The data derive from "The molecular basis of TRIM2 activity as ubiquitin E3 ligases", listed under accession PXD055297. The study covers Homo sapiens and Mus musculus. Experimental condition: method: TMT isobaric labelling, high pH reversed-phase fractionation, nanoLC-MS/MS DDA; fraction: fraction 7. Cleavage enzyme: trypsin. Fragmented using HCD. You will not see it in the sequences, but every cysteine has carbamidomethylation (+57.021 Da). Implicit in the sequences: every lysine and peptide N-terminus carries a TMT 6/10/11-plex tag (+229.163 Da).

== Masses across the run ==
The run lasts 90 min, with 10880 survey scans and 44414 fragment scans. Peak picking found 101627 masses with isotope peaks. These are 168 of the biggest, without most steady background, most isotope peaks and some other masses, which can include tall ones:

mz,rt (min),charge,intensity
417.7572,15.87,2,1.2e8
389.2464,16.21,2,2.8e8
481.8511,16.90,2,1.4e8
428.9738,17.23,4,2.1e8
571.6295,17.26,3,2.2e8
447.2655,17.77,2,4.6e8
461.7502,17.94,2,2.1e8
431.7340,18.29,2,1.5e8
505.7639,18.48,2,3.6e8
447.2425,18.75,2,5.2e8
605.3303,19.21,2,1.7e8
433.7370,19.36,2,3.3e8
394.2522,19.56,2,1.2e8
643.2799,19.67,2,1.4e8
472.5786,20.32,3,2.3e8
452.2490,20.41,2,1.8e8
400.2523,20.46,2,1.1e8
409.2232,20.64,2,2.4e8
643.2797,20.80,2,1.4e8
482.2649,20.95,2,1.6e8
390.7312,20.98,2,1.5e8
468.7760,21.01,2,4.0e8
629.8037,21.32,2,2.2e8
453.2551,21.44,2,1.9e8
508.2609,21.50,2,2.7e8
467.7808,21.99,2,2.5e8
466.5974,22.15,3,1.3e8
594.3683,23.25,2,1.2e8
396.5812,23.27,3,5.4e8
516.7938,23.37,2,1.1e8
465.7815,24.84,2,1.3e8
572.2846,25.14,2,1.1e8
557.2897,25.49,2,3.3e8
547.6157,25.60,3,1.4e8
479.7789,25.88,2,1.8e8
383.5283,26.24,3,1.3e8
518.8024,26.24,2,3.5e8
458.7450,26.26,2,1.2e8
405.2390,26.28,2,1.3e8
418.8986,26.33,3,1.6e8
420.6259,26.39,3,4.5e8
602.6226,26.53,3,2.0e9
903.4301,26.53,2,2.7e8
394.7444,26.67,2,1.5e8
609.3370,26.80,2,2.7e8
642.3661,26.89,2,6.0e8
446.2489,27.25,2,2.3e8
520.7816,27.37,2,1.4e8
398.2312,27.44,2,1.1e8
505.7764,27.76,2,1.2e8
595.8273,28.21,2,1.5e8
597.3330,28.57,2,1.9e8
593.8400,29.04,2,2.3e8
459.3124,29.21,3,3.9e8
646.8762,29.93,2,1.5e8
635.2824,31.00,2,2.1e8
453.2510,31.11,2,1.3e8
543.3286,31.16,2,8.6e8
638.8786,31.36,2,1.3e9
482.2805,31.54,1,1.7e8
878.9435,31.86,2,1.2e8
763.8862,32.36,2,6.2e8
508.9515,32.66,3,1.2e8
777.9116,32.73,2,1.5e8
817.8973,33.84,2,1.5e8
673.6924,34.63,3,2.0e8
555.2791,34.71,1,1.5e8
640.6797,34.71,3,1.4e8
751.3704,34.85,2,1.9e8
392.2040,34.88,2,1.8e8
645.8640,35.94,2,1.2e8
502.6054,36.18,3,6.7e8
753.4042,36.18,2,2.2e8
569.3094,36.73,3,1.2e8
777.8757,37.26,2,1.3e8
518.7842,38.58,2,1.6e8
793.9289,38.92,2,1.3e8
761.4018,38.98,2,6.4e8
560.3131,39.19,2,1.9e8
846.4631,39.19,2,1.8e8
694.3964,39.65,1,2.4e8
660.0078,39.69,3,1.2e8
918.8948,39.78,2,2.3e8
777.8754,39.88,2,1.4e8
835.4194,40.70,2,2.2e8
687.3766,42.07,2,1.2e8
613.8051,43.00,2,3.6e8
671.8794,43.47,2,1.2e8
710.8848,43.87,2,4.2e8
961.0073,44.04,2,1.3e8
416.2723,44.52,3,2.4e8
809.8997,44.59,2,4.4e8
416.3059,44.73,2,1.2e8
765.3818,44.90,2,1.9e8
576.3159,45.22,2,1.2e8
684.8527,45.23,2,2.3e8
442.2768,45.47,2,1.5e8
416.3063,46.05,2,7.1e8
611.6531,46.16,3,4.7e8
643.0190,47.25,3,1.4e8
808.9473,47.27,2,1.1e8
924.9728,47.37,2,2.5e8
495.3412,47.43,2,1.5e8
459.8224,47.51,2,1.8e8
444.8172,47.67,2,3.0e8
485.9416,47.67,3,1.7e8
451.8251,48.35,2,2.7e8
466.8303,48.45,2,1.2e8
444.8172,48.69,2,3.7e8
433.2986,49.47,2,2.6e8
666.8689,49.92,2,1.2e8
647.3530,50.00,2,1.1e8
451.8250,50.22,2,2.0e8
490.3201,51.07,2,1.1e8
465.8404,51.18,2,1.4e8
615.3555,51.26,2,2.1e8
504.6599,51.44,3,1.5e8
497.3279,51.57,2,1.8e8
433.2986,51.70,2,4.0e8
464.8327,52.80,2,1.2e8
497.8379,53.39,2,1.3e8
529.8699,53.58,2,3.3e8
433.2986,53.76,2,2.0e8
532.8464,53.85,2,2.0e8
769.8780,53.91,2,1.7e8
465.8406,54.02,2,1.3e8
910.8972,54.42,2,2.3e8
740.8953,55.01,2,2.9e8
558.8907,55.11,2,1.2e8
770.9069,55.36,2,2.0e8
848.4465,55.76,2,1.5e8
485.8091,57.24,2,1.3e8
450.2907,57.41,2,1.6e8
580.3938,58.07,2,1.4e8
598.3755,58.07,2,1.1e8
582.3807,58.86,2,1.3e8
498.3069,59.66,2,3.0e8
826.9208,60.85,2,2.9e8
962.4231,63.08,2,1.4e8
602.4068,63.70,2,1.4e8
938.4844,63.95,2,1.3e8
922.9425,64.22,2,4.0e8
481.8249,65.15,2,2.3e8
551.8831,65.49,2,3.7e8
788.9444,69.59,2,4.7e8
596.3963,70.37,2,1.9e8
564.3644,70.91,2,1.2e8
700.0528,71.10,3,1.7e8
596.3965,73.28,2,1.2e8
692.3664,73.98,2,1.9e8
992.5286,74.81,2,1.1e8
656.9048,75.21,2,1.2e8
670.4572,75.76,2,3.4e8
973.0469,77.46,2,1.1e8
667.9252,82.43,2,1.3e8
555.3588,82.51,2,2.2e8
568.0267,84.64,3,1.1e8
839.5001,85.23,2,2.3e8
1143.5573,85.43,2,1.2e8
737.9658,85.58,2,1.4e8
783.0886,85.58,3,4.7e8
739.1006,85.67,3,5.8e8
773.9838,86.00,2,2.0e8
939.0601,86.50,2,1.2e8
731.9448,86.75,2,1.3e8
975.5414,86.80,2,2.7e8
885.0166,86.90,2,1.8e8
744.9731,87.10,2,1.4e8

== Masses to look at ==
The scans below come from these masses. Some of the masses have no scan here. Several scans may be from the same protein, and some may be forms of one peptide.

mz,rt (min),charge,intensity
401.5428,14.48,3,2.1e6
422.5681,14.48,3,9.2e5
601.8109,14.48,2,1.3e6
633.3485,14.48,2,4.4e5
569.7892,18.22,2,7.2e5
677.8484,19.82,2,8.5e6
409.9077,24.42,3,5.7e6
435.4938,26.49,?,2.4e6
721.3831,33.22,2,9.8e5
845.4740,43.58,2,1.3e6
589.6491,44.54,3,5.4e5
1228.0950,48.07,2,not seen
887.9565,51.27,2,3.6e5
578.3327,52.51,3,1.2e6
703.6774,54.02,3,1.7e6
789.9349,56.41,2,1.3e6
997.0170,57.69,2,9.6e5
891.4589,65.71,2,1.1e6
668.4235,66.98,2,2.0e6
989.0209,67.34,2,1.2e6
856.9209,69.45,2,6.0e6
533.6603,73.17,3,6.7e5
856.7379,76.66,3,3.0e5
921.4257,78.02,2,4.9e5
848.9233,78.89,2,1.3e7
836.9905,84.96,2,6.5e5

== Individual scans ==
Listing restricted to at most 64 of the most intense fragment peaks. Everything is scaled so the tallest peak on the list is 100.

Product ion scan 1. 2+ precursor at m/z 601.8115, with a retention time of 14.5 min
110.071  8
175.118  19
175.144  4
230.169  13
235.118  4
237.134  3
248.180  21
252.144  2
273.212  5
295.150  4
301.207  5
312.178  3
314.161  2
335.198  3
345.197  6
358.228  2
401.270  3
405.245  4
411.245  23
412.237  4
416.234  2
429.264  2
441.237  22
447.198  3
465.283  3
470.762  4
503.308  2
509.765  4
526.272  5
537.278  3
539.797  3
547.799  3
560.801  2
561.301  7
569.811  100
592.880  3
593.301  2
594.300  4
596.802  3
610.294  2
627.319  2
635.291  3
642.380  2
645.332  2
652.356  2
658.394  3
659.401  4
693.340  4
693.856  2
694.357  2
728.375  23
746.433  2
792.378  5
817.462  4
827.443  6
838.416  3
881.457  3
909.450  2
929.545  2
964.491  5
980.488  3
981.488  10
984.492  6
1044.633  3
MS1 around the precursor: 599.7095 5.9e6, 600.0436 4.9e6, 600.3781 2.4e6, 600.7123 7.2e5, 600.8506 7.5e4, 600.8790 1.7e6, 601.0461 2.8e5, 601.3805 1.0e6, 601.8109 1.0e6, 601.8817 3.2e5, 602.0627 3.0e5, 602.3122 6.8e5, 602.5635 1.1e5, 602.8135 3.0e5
Best match: AGAM[Oxidation]TDVHR (0.99)
Source protein: Non-structural maintenance of chromosomes element 1 homolog (Nsmce1, Q9D720)
Interpreted peaks: 110.071 -> immonium H | 175.118 -> y1 | 230.169 -> intact tag | 273.212 -> a1 | 295.150 -> y2-NH3 | 301.207 -> b1 | 312.178 -> y2 | 314.161 -> y5++ | 358.228 -> b2 | 401.270 -> a3 | 411.245 -> y3 | 429.264 -> b3 | 526.272 -> y4 | 569.811 -> prec-CH4SO++ | 593.301 -> prec-NH3++ | 610.294 -> y5-NH3 | 627.319 -> y5 | 728.375 -> b6-CH4SO | 792.378 -> b6 | 827.443 -> b7-CH4SO | 838.416 -> y8-CH4SO

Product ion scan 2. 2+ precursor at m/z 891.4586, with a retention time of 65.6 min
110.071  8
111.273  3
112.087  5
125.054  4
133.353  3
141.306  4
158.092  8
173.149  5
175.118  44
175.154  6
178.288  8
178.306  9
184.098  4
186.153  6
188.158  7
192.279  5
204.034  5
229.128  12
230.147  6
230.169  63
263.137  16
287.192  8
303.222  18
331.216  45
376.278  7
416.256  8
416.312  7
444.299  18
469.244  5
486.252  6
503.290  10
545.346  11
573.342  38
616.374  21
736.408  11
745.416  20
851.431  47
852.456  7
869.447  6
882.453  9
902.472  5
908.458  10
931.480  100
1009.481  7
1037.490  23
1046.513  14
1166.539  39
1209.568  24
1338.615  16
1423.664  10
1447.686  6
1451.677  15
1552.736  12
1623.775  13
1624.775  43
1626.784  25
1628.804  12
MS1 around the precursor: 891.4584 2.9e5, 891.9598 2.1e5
Best match: TLEYDGEEISGLAR (0.99)
Source protein: Semaphorin-6D (Sema6d, Q76KF0)
Interpreted peaks: 112.087 -> immonium R-NH3 | 158.092 -> y1-NH3 | 175.118 -> y1 | 229.128 -> y2-NH3 | 230.169 -> intact tag | 303.222 -> a1 | 331.216 -> b1 | 416.256 -> y4 | 416.312 -> a2 | 444.299 -> b2 | 503.290 -> y5 | 545.346 -> a3 | 573.342 -> b3 | 616.374 -> y6 | 736.408 -> b4 | 745.416 -> y7 | 851.431 -> b5 | 882.453 -> prec-H2O++ | 908.458 -> b6 | 931.480 -> y9 | 1037.490 -> b7 | 1046.513 -> y10 | 1166.539 -> b8 | 1209.568 -> y11 | 1338.615 -> y12 | 1423.664 -> b11 | 1451.677 -> y13

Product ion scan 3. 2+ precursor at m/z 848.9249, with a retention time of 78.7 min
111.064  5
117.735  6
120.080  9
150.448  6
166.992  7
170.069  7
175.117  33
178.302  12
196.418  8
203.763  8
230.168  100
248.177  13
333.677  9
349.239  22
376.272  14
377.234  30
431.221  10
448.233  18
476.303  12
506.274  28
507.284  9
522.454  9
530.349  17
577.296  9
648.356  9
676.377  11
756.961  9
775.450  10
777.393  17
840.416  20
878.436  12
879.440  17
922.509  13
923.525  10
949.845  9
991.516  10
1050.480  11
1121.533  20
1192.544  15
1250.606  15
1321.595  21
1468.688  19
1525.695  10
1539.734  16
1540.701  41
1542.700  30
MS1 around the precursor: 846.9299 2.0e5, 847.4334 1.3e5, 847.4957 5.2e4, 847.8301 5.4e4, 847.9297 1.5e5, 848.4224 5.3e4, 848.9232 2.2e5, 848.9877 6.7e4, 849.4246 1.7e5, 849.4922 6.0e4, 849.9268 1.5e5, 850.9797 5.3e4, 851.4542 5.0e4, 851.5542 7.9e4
Best match: FEAAETLEEAAMR (0.99)
Source protein: Kinesin light chain 1 (Klc1, O88447)
Interpreted peaks: 120.080 -> immonium F | 175.117 -> y1 | 230.168 -> intact tag | 349.239 -> a1 | 377.234 -> b1 | 448.233 -> y4 | 506.274 -> b2 | 648.356 -> b4 | 777.393 -> b5 | 878.436 -> b6 | 991.516 -> b7

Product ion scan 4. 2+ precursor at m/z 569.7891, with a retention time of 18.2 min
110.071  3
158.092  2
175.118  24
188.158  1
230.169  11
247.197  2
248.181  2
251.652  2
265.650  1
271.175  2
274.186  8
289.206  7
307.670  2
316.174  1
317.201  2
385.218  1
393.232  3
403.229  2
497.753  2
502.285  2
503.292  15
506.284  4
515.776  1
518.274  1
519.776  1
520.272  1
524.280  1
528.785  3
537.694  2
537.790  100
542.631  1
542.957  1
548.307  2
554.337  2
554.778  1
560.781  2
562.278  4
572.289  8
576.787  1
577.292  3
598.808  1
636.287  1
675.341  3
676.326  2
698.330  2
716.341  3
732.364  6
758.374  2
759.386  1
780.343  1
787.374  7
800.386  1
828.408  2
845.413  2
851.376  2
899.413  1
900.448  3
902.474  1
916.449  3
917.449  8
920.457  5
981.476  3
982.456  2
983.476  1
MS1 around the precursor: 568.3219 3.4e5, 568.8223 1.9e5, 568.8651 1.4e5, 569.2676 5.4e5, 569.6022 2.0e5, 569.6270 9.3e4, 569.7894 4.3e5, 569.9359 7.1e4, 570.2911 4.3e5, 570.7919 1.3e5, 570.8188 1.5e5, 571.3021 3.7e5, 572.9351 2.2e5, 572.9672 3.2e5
Best match: SM[Oxidation]GDGSALR (0.99)
Source protein: Semaphorin-6D (Sema6d, Q76KF0)
Interpreted peaks: 158.092 -> y1-NH3 | 175.118 -> y1 | 230.169 -> intact tag | 271.175 -> y2-NH3 | 289.206 -> a1 | 317.201 -> b1 | 503.292 -> y5 | 537.790 -> prec-CH4SO++ | 560.781 -> prec-H2O++ | 572.289 -> b4-CH4SO | 636.287 -> b4 | 675.341 -> y7 | 716.341 -> b6-CH4SO | 758.374 -> y8-CH4SO | 780.343 -> b6 | 787.374 -> b7-CH4SO | 851.376 -> b7

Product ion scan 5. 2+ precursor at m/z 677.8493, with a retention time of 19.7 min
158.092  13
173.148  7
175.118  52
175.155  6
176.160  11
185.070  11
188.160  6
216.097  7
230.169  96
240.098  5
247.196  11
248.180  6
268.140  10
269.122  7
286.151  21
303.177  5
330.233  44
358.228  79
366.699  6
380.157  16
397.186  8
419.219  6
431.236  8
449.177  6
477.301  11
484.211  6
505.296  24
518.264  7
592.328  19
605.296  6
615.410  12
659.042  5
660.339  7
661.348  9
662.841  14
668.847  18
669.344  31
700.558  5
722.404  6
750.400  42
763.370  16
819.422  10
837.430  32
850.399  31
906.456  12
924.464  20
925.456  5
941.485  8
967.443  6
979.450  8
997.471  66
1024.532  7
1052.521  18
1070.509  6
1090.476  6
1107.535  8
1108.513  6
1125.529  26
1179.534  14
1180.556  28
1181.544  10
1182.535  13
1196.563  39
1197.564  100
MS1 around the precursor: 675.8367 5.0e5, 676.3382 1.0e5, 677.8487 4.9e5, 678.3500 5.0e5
Best match: QFSSASSQQR (0.99)
Source protein: Translation initiation factor eIF2B subunit gamma (Eif2b3, B1AUN2)
Interpreted peaks: 158.092 -> y1-NH3 | 175.118 -> y1 | 216.097 -> SQ internal | 230.169 -> intact tag | 286.151 -> y2-NH3 | 303.177 -> y2 | 330.233 -> a1 | 358.228 -> b1 | 431.236 -> y3 | 477.301 -> a2 | 505.296 -> b2 | 518.264 -> y4 | 592.328 -> b3 | 605.296 -> y5 | 661.348 -> b4-H2O | 668.847 -> prec-H2O++ | 722.404 -> a5 | 750.400 -> b5 | 763.370 -> y7 | 819.422 -> b6-H2O | 837.430 -> b6 | 850.399 -> y8 | 906.456 -> b7-H2O | 924.464 -> b7 | 979.450 -> y9-H2O | 997.471 -> y9 | 1052.521 -> b8

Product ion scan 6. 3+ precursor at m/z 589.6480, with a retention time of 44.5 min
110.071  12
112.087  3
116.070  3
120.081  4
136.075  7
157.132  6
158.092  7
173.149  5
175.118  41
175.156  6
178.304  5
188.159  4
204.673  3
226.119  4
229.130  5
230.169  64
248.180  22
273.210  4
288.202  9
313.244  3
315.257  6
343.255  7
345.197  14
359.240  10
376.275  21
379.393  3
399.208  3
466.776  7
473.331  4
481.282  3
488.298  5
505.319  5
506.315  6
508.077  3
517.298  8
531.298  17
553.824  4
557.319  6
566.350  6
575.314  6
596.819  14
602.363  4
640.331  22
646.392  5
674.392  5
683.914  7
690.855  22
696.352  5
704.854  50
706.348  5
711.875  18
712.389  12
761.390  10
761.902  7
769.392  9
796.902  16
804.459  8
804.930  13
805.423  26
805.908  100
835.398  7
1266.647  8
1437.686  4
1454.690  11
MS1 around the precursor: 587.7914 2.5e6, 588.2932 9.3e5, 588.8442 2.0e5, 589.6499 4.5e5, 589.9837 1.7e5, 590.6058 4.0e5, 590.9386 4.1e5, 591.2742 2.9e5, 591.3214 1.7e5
Best match: DTKEEMSELAR (0.99)
Source protein: Unconventional myosin-XVIIIa (Myo18a, Q9JMH9)
Interpreted peaks: 112.087 -> immonium R-NH3 | 158.092 -> y1-NH3 | 175.118 -> y1 | 229.130 -> y2-NH3 | 230.169 -> intact tag | 345.197 -> b1 | 359.240 -> y3 | 466.776 -> b4++ | 531.298 -> b5++ | 575.314 -> y5 | 596.819 -> b6++ | 640.331 -> b7++ | 704.854 -> b8++ | 706.348 -> y6 | 711.875 -> y10++ | 761.390 -> b9++ | 835.398 -> y7

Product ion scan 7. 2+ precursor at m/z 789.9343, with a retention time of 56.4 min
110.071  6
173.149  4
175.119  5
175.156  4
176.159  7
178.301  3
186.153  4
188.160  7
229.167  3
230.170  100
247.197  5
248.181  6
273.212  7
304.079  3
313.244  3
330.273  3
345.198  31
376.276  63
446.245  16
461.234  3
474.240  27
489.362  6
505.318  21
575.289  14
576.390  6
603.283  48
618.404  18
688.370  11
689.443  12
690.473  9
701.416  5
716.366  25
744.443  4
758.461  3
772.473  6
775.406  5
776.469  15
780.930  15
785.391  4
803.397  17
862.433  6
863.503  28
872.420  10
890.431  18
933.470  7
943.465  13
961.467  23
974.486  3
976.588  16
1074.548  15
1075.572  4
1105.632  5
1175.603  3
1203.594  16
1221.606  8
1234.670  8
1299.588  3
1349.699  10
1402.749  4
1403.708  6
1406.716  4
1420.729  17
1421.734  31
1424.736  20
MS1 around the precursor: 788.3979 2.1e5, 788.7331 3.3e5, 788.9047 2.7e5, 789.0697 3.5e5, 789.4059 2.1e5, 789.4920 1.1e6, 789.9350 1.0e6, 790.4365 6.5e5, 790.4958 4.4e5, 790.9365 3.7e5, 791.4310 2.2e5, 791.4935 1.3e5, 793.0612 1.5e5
Best match: DEELSSALEK (0.99)
Source protein: Tumor susceptibility gene 101 protein (Tsg101, Q61187)
Interpreted peaks: 230.170 -> intact tag | 345.198 -> b1 | 376.276 -> y1 | 446.245 -> a2 | 474.240 -> b2 | 505.318 -> y2 | 575.289 -> a3 | 603.283 -> b3 | 618.404 -> y3 | 688.370 -> a4 | 689.443 -> y4 | 716.366 -> b4 | 758.461 -> y5-H2O | 775.406 -> a5 | 776.469 -> y5 | 780.930 -> prec-H2O++ | 785.391 -> b5-H2O | 803.397 -> b5 | 862.433 -> a6 | 863.503 -> y6 | 872.420 -> b6-H2O | 890.431 -> b6 | 933.470 -> a7 | 943.465 -> b7-H2O | 961.467 -> b7 | 976.588 -> y7 | 1074.548 -> b8 | 1105.632 -> y8 | 1175.603 -> a9 | 1203.594 -> b9 | 1234.670 -> y9

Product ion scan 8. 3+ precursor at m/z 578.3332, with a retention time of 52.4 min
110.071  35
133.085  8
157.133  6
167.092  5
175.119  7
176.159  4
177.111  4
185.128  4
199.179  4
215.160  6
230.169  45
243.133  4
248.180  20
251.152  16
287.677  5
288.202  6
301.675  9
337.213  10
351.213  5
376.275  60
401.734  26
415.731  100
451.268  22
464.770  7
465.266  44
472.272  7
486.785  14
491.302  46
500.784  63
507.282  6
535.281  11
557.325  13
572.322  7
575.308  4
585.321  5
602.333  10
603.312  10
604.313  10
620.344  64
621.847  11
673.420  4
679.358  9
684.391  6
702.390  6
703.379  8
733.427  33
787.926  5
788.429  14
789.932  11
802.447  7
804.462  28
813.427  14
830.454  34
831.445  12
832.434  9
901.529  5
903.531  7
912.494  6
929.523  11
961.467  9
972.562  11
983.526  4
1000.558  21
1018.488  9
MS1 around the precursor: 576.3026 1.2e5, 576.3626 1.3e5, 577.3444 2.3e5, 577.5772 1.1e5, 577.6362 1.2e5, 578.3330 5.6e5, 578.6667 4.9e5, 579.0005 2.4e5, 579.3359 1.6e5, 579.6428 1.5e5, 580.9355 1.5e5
Best match: RDTVEVALEDK (0.99)
Source protein: Filamin-C (Flnc, Q8VHX6)
Interpreted peaks: 157.133 -> AL-CO internal | 185.128 -> AL internal | 230.169 -> intact tag | 243.133 -> LE internal | 251.152 -> b2++ | 301.675 -> b3++ | 351.213 -> b4++ | 376.275 -> y1 | 415.731 -> b5++ | 465.266 -> b6++ | 491.302 -> y2 | 500.784 -> b7++ | 557.325 -> b8++ | 572.322 -> prec-H2O+++ | 585.321 -> b3-NH3 | 602.333 -> y3-H2O | 603.312 -> y3-NH3 | 620.344 -> y3 | 621.847 -> b9++ | 679.358 -> b10++ | 684.391 -> b4-NH3 | 733.427 -> y4 | 804.462 -> y5 | 813.427 -> b5-NH3 | 830.454 -> b5 | 901.529 -> a6 | 903.531 -> y6 | 912.494 -> b6-NH3 | 929.523 -> b6 | 972.562 -> a7 | 983.526 -> b7-NH3 | 1000.558 -> b7

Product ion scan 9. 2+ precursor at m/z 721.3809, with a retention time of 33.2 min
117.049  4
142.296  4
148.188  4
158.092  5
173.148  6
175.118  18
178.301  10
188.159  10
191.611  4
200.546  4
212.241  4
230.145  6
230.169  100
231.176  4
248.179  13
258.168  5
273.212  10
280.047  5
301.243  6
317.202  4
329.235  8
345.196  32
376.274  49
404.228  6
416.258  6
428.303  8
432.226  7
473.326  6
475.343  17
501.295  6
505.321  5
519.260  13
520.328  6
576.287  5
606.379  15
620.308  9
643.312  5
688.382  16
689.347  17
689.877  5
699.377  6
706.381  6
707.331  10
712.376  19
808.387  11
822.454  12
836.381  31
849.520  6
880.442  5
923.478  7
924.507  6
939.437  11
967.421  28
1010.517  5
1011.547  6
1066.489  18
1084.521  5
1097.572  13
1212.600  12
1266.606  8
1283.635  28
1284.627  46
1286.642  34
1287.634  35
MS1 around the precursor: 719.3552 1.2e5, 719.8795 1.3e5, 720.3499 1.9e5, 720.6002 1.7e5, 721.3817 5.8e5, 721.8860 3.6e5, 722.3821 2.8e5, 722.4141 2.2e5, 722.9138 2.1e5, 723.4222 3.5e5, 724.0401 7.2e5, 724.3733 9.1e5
Best match: DSSTSEMVK (0.99)
Source protein: ESF1 homolog (Esf1, Q3V1V3)
Interpreted peaks: 230.169 -> intact tag | 317.202 -> a1 | 345.196 -> b1 | 376.274 -> y1 | 432.226 -> b2 | 475.343 -> y2 | 519.260 -> b3 | 606.379 -> y3 | 620.308 -> b4 | 712.376 -> prec-H2O++ | 808.387 -> a6 | 822.454 -> y5 | 836.381 -> b6 | 967.421 -> b7 | 1066.489 -> b8 | 1097.572 -> y8

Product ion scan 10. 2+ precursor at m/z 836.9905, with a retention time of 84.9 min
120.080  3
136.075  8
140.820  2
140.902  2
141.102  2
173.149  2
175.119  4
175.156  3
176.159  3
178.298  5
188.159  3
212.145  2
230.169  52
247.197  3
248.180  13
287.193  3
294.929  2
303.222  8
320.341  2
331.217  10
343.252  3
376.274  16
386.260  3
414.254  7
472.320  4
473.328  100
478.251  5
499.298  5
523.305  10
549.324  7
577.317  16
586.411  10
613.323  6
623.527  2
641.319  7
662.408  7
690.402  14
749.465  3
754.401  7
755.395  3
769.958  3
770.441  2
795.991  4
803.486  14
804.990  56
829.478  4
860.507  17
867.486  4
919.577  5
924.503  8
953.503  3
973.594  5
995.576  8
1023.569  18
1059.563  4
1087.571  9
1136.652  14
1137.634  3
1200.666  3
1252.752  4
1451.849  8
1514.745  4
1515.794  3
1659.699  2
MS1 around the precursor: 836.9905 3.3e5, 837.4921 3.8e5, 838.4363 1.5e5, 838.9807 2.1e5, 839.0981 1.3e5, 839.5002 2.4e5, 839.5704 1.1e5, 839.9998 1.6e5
Best match: TM[Oxidation]YLLGYIPK (0.99)
Source protein: Coatomer subunit beta' (Copb2, O55029)
Interpreted peaks: 136.075 -> immonium Y | 230.169 -> intact tag | 303.222 -> a1 | 331.217 -> b1 | 376.274 -> y1 | 414.254 -> b2-CH4SO | 473.328 -> y2 | 478.251 -> b2 | 577.317 -> b3-CH4SO | 586.411 -> y3 | 613.323 -> a3 | 641.319 -> b3 | 690.402 -> b4-CH4SO | 749.465 -> y4 | 754.401 -> b4 | 803.486 -> b5-CH4SO | 804.990 -> prec-CH4SO++ | 860.507 -> b6-CH4SO | 867.486 -> b5 | 919.577 -> y6 | 924.503 -> b6 | 1023.569 -> b7-CH4SO | 1087.571 -> b7 | 1136.652 -> b8-CH4SO | 1200.666 -> b8

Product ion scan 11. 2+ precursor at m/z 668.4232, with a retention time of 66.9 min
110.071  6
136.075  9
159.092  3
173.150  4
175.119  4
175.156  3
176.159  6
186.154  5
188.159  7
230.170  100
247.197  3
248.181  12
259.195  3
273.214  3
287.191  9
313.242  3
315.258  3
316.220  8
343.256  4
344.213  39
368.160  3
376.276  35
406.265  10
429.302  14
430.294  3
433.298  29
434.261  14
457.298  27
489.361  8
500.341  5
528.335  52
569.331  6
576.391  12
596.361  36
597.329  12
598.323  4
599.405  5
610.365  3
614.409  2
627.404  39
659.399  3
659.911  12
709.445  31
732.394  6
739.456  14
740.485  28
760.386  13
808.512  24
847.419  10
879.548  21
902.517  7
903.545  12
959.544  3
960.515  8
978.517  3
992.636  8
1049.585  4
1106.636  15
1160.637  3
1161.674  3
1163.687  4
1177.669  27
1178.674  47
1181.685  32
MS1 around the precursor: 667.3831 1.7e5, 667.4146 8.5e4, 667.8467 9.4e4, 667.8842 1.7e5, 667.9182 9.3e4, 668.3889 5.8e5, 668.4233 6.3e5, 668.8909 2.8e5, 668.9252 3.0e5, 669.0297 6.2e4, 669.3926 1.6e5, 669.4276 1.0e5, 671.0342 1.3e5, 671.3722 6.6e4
Best match: NLAVLYGK (0.99)
Source protein: Kinesin light chain 1 (Klc1, O88447) (or a close relative)
Interpreted peaks: 136.075 -> immonium Y | 230.170 -> intact tag | 316.220 -> a1 | 344.213 -> b1 | 376.276 -> y1 | 429.302 -> a2 | 433.298 -> y2 | 457.298 -> b2 | 500.341 -> a3 | 528.335 -> b3 | 596.361 -> y3 | 599.405 -> a4 | 627.404 -> b4 | 659.911 -> prec-NH3++ | 709.445 -> y4 | 740.485 -> b5 | 808.512 -> y5 | 879.548 -> y6 | 903.545 -> b6 | 992.636 -> y7

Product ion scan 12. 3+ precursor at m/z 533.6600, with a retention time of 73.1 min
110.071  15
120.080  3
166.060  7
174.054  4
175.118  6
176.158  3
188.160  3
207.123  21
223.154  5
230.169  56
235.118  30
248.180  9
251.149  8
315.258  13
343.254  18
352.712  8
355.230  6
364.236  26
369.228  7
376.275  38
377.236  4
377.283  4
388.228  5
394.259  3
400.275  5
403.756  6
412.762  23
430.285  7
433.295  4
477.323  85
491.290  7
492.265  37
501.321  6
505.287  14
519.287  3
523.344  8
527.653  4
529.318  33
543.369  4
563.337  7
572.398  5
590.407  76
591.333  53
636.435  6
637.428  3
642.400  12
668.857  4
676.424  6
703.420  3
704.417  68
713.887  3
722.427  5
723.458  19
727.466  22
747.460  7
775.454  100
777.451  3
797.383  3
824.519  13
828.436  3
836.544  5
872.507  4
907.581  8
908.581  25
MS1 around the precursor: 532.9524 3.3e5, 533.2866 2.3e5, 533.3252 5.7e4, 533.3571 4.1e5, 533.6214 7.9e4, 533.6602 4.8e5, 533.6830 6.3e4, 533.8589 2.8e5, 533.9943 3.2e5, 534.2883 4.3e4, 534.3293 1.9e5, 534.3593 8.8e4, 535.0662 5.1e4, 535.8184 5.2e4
Best match: FDVLAPHLTK (0.99)
Source protein: Unconventional myosin-XVIIIa (Myo18a, Q9JMH9)
Interpreted peaks: 110.071 -> immonium H | 120.080 -> immonium F | 207.123 -> PH-CO internal | 223.154 -> HL-CO internal | 230.169 -> intact tag | 235.118 -> PH internal | 251.149 -> HL internal | 355.230 -> y4-H2O++ | 364.236 -> y4++ | 376.275 -> y1 | 377.236 -> b1 | 403.756 -> y5-H2O++ | 412.762 -> y5++ | 477.323 -> y2 | 492.265 -> b2 | 505.287 -> b7++ | 527.653 -> prec-H2O+++ | 563.337 -> a3 | 572.398 -> y3-H2O | 590.407 -> y3 | 591.333 -> b3 | 676.424 -> a4 | 704.417 -> b4 | 727.466 -> y4 | 747.460 -> a5 | 775.454 -> b5 | 824.519 -> y5 | 872.507 -> b6

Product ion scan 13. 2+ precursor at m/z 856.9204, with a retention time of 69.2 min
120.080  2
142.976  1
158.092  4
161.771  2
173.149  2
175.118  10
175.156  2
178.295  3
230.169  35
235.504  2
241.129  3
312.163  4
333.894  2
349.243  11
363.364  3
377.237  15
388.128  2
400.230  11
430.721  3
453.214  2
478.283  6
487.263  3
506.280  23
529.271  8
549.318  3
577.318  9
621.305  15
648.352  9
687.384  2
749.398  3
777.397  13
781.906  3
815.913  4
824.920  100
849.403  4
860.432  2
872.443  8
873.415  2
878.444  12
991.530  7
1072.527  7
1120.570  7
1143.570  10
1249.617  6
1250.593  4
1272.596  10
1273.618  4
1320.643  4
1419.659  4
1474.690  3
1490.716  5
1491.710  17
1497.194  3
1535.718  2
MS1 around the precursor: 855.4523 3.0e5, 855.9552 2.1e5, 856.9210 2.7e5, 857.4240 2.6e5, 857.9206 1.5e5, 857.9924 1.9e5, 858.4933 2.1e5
Against scan 3, this peptide measures about 15.99 Da heavier. Recurring here: scan 3's b1, b2, b4, b5, b6, b7 and y1.
Best match: FEAAETLEEAAM[Oxidation]R (0.99)
Source protein: Kinesin light chain 1 (Klc1, O88447)
Interpreted peaks: 120.080 -> immonium F | 158.092 -> y1-NH3 | 175.118 -> y1 | 230.169 -> intact tag | 349.243 -> a1 | 377.237 -> b1 | 400.230 -> y4-CH4SO | 478.283 -> a2 | 506.280 -> b2 | 529.271 -> y5-CH4SO | 549.318 -> a3 | 577.318 -> b3 | 648.352 -> b4 | 749.398 -> a5 | 777.397 -> b5 | 824.920 -> prec-CH4SO++ | 860.432 -> b6-H2O | 872.443 -> y8-CH4SO | 878.444 -> b6 | 991.530 -> b7 | 1072.527 -> y10-CH4SO | 1120.570 -> b8 | 1249.617 -> b9 | 1272.596 -> y12-CH4SO | 1320.643 -> b10

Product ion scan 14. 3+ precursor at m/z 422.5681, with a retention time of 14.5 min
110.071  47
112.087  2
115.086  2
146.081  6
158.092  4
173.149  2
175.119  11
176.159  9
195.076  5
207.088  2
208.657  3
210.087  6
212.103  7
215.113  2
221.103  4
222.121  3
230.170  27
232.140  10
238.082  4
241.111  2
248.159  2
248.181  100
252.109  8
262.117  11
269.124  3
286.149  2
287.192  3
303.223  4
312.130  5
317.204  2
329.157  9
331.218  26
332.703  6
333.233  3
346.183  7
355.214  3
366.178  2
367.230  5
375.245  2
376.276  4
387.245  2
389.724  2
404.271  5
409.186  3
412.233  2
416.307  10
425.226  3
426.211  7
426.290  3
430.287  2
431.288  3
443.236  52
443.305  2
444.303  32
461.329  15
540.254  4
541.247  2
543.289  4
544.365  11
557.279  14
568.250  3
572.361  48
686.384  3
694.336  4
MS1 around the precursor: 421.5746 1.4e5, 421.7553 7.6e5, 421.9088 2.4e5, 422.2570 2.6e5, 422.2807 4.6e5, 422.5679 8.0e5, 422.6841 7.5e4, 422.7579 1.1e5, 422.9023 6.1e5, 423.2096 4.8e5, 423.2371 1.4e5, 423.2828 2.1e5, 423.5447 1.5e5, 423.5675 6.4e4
Best match: TIQHNPNGR (0.99)
Source protein: Coatomer subunit beta' (Copb2, O55029)
Interpreted peaks: 110.071 -> immonium H | 112.087 -> immonium R-NH3 | 158.092 -> y1-NH3 | 175.119 -> y1 | 212.103 -> NP internal | 215.113 -> y2-NH3 | 222.121 -> y4++ | 230.170 -> intact tag | 232.140 -> y2 | 252.109 -> HN internal | 269.124 -> PNG internal | 303.223 -> a1 | 329.157 -> y3-NH3 | 331.218 -> b1 | 346.183 -> y3 | 355.214 -> b4++ | 412.233 -> b5++ | 416.307 -> a2 | 425.226 -> y4-H2O | 426.211 -> y4-NH3 | 426.290 -> b2-H2O | 443.236 -> y4 | 444.303 -> b2 | 540.254 -> y5-NH3 | 544.365 -> a3 | 557.279 -> y5 | 572.361 -> b3 | 694.336 -> y6

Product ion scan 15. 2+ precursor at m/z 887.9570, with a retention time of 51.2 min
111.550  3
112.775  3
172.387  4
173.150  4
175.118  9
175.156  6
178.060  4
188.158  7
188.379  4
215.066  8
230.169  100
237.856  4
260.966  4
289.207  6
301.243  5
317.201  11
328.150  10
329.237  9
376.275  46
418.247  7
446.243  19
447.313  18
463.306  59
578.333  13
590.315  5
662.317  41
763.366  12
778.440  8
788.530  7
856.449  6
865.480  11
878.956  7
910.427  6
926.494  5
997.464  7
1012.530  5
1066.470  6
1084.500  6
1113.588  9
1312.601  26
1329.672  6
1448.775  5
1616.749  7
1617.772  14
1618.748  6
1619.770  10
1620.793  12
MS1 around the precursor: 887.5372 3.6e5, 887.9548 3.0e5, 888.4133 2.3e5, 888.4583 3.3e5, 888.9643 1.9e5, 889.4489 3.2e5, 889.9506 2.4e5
Best match: SETDTFSSIDSK (0.99)
Source protein: NEDD4-binding protein 2-like 2 (N4bp2l2, Q8JZS6)
Interpreted peaks: 230.169 -> intact tag | 289.207 -> a1 | 317.201 -> b1 | 376.275 -> y1 | 418.247 -> a2 | 446.243 -> b2 | 463.306 -> y2 | 578.333 -> y3 | 662.317 -> b4 | 763.366 -> b5 | 865.480 -> y6 | 878.956 -> prec-H2O++ | 910.427 -> b6 | 997.464 -> b7 | 1084.500 -> b8 | 1113.588 -> y8 | 1312.601 -> b10 | 1329.672 -> y10

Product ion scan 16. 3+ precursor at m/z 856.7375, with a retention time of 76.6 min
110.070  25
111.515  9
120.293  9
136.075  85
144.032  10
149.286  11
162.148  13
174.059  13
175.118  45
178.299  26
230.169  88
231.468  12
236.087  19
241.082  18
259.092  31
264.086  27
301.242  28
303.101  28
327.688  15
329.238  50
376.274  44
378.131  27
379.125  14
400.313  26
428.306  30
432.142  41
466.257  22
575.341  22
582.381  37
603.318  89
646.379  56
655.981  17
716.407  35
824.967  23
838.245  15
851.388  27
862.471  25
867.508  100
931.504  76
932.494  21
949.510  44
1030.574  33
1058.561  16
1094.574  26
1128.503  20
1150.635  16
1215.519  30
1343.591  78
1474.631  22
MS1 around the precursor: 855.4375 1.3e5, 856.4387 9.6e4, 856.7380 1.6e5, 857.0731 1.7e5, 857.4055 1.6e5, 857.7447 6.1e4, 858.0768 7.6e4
Best match: not identified

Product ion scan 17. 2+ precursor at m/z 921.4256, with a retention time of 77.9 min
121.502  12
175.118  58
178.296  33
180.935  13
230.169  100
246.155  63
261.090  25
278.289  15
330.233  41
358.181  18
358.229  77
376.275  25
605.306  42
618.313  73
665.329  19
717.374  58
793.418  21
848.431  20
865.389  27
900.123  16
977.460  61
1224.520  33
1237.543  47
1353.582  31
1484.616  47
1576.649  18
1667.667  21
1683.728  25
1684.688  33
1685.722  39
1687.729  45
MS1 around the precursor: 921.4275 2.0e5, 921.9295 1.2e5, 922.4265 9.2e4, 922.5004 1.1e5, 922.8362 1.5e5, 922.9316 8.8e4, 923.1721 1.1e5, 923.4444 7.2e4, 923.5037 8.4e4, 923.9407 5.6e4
Best match: QMEVMEMEVMEAR (0.99)
Source protein: Unconventional myosin-XVIIIa (Myo18a, Q9JMH9)
Interpreted peaks: 175.118 -> y1 | 230.169 -> intact tag | 246.155 -> y2 | 261.090 -> ME internal | 330.233 -> a1 | 358.229 -> b1 | 605.306 -> y5 | 618.313 -> b3 | 717.374 -> b4 | 848.431 -> b5 | 865.389 -> y7 | 977.460 -> b6 | 1224.520 -> y10 | 1237.543 -> b8 | 1353.582 -> y11 | 1484.616 -> y12

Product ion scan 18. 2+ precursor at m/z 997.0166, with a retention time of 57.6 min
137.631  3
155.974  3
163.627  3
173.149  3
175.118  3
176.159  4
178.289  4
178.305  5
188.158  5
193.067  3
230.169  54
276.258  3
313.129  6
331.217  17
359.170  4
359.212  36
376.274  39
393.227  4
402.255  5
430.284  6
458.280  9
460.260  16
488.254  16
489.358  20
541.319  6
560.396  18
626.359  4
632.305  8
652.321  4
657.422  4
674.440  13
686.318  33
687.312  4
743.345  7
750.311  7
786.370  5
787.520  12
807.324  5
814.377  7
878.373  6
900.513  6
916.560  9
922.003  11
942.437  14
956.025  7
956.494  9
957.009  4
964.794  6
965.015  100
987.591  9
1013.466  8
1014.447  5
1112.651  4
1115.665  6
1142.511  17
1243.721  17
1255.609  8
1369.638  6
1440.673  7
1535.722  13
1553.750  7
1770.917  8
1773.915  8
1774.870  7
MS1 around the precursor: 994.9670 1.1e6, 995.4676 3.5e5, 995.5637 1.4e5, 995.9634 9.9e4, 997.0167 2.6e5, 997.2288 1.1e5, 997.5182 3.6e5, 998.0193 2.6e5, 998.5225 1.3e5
Best match: EEM[Oxidation]DGAQAELNALK (0.99)
Source protein: Tumor susceptibility gene 101 protein (Tsg101, Q61187)
Interpreted peaks: 230.169 -> intact tag | 331.217 -> a1 | 359.212 -> b1 | 376.274 -> y1 | 460.260 -> a2 | 488.254 -> b2 | 489.358 -> y2 | 560.396 -> y3 | 657.422 -> y4-NH3 | 674.440 -> y4 | 686.318 -> b4-CH4SO | 750.311 -> b4 | 787.520 -> y5 | 807.324 -> b5 | 814.377 -> b6-CH4SO | 878.373 -> b6 | 916.560 -> y6 | 942.437 -> b7-CH4SO | 965.015 -> prec-CH4SO++ | 987.591 -> y7 | 1013.466 -> b8-CH4SO | 1115.665 -> y8 | 1142.511 -> b9-CH4SO | 1243.721 -> y10 | 1369.638 -> b11-CH4SO | 1440.673 -> b12-CH4SO | 1553.750 -> b13-CH4SO

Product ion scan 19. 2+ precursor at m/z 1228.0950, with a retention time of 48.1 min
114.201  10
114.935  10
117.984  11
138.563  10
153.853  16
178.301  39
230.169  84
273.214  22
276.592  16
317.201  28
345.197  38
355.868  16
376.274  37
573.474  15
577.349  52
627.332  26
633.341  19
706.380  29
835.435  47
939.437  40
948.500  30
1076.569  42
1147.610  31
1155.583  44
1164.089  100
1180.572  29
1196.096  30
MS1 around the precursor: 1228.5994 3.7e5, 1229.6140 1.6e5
Best match: DM[Oxidation]AQM[Oxidation]NDLQAQIEESNK (0.90)
Source protein: Unconventional myosin-XVIIIa (Myo18a, Q9JMH9)
Interpreted peaks: 230.169 -> intact tag | 317.201 -> a1 | 345.197 -> b1 | 376.274 -> y1 | 577.349 -> y3 | 706.380 -> y4 | 835.435 -> y5 | 1076.569 -> y7 | 1147.610 -> y8 | 1196.096 -> prec-CH4SO++

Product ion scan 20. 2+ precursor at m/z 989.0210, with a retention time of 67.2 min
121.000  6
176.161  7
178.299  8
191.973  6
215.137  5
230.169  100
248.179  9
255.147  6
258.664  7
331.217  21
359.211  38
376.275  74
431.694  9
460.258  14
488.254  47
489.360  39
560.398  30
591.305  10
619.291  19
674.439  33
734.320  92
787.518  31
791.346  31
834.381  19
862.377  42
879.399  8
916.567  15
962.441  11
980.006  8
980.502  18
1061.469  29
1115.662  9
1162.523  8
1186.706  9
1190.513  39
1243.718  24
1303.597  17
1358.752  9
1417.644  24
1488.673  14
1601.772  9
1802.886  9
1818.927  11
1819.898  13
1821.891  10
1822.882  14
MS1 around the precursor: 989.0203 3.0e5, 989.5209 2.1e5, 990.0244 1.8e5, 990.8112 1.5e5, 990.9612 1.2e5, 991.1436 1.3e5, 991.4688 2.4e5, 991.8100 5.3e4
Relative to scan 18, this peptide measures about 15.99 Da lighter. Shared peaks include scan 18's y1, y2, y3, y4, y5, y6, y8 and y10. Shifted by that mass: that scan's b4 to 734.320, b5 to 791.346, b6 to 862.377.
Best match: EEMDGAQAELNALK (0.99)
Source protein: Tumor susceptibility gene 101 protein (Tsg101, Q61187)
Interpreted peaks: 230.169 -> intact tag | 331.217 -> a1 | 359.211 -> b1 | 376.275 -> y1 | 460.258 -> a2 | 488.254 -> b2 | 489.360 -> y2 | 560.398 -> y3 | 591.305 -> a3 | 619.291 -> b3 | 674.439 -> y4 | 734.320 -> b4 | 787.518 -> y5 | 791.346 -> b5 | 834.381 -> a6 | 862.377 -> b6 | 916.567 -> y6 | 980.006 -> prec-H2O++ | 980.502 -> prec-NH3++ | 1061.469 -> b8 | 1115.662 -> y8 | 1162.523 -> a9 | 1186.706 -> y9 | 1190.513 -> b9 | 1243.718 -> y10 | 1303.597 -> b10 | 1358.752 -> y11 | 1417.644 -> b11 | 1488.673 -> b12 | 1601.772 -> b13

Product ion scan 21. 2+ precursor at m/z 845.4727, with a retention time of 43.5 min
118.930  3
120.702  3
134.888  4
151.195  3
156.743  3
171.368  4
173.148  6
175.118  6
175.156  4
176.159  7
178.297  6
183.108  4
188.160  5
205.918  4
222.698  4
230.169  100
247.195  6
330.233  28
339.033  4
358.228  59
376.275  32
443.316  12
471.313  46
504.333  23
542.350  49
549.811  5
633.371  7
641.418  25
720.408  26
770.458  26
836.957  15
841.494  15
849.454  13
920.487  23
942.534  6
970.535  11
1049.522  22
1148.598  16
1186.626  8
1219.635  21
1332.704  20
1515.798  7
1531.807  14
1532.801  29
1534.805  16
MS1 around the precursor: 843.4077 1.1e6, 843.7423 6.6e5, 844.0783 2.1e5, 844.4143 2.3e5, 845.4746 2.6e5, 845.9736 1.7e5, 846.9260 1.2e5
Best match: QLAVEAESEQK (0.99)
Source protein: Coatomer subunit beta' (Copb2, O55029)
Interpreted peaks: 230.169 -> intact tag | 330.233 -> a1 | 358.228 -> b1 | 376.275 -> y1 | 443.316 -> a2 | 471.313 -> b2 | 504.333 -> y2 | 542.350 -> b3 | 633.371 -> y3 | 641.418 -> b4 | 720.408 -> y4 | 770.458 -> b5 | 836.957 -> prec-NH3++ | 841.494 -> b6 | 849.454 -> y5 | 920.487 -> y6 | 970.535 -> b7 | 1049.522 -> y7 | 1148.598 -> y8 | 1186.626 -> b9 | 1219.635 -> y9 | 1332.704 -> y10

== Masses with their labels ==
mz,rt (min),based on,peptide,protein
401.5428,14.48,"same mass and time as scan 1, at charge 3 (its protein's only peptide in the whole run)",AGAM[Oxidation]TDVHR,Nsmce1 (rests on one peptide)
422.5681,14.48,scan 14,TIQHNPNGR,Copb2
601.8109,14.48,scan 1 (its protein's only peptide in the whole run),AGAM[Oxidation]TDVHR,Nsmce1 (rests on one peptide)
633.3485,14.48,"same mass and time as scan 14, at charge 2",TIQHNPNGR,Copb2
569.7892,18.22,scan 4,SM[Oxidation]GDGSALR,Sema6d
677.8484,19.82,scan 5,QFSSASSQQR,Eif2b3
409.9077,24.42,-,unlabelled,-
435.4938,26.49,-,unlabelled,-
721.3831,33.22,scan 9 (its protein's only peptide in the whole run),DSSTSEMVK,Esf1 (rests on one peptide)
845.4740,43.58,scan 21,QLAVEAESEQK,Copb2
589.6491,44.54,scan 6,DTKEEMSELAR,Myo18a
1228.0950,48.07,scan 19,DM[Oxidation]AQM[Oxidation]NDLQAQIEESNK,Myo18a
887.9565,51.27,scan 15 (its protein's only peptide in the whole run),SETDTFSSIDSK,N4bp2l2 (rests on one peptide)
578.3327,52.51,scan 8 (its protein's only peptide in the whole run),RDTVEVALEDK,Flnc (rests on one peptide)
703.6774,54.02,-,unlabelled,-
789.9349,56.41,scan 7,DEELSSALEK,Tsg101
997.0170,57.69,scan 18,EEM[Oxidation]DGAQAELNALK,Tsg101
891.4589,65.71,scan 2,TLEYDGEEISGLAR,Sema6d
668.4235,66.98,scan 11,NLAVLYGK,Klc1 (or a close relative)
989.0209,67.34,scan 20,EEMDGAQAELNALK,Tsg101
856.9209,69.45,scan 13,FEAAETLEEAAM[Oxidation]R,Klc1
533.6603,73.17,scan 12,FDVLAPHLTK,Myo18a
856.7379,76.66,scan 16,unlabelled,-
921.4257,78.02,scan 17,QMEVMEMEVMEAR,Myo18a
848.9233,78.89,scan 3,FEAAETLEEAAMR,Klc1
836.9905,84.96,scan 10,TM[Oxidation]YLLGYIPK,Copb2

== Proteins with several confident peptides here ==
- Scans 2 and 4: 2 peptides of Semaphorin-6D (Sema6d, Q76KF0). These scans cover residues 152-165 and 201-209 of its 1073 residues.
- Scans 3, 11 and 13: 2 peptides of Kinesin light chain 1 (Klc1, O88447). These scans cover residues 300-307 and 479-491 of its 541 residues. 1 of the peptides could also come from a close relative.
- Scans 6, 12, 17 and 19: 4 peptides of Unconventional myosin-XVIIIa (Myo18a, Q9JMH9). These scans cover residues 1121-1130, 1335-1347, 1768-1784 and 1878-1888 of its 2050 residues.
- Scans 7, 18 and 20: 2 peptides of Tumor susceptibility gene 101 protein (Tsg101, Q61187). These scans cover residues 245-258 and 296-305 of its 391 residues.
- Scans 10, 14 and 21: 3 peptides of Coatomer subunit beta' (Copb2, O55029). These scans cover residues 357-365, 560-569 and 659-669 of its 905 residues.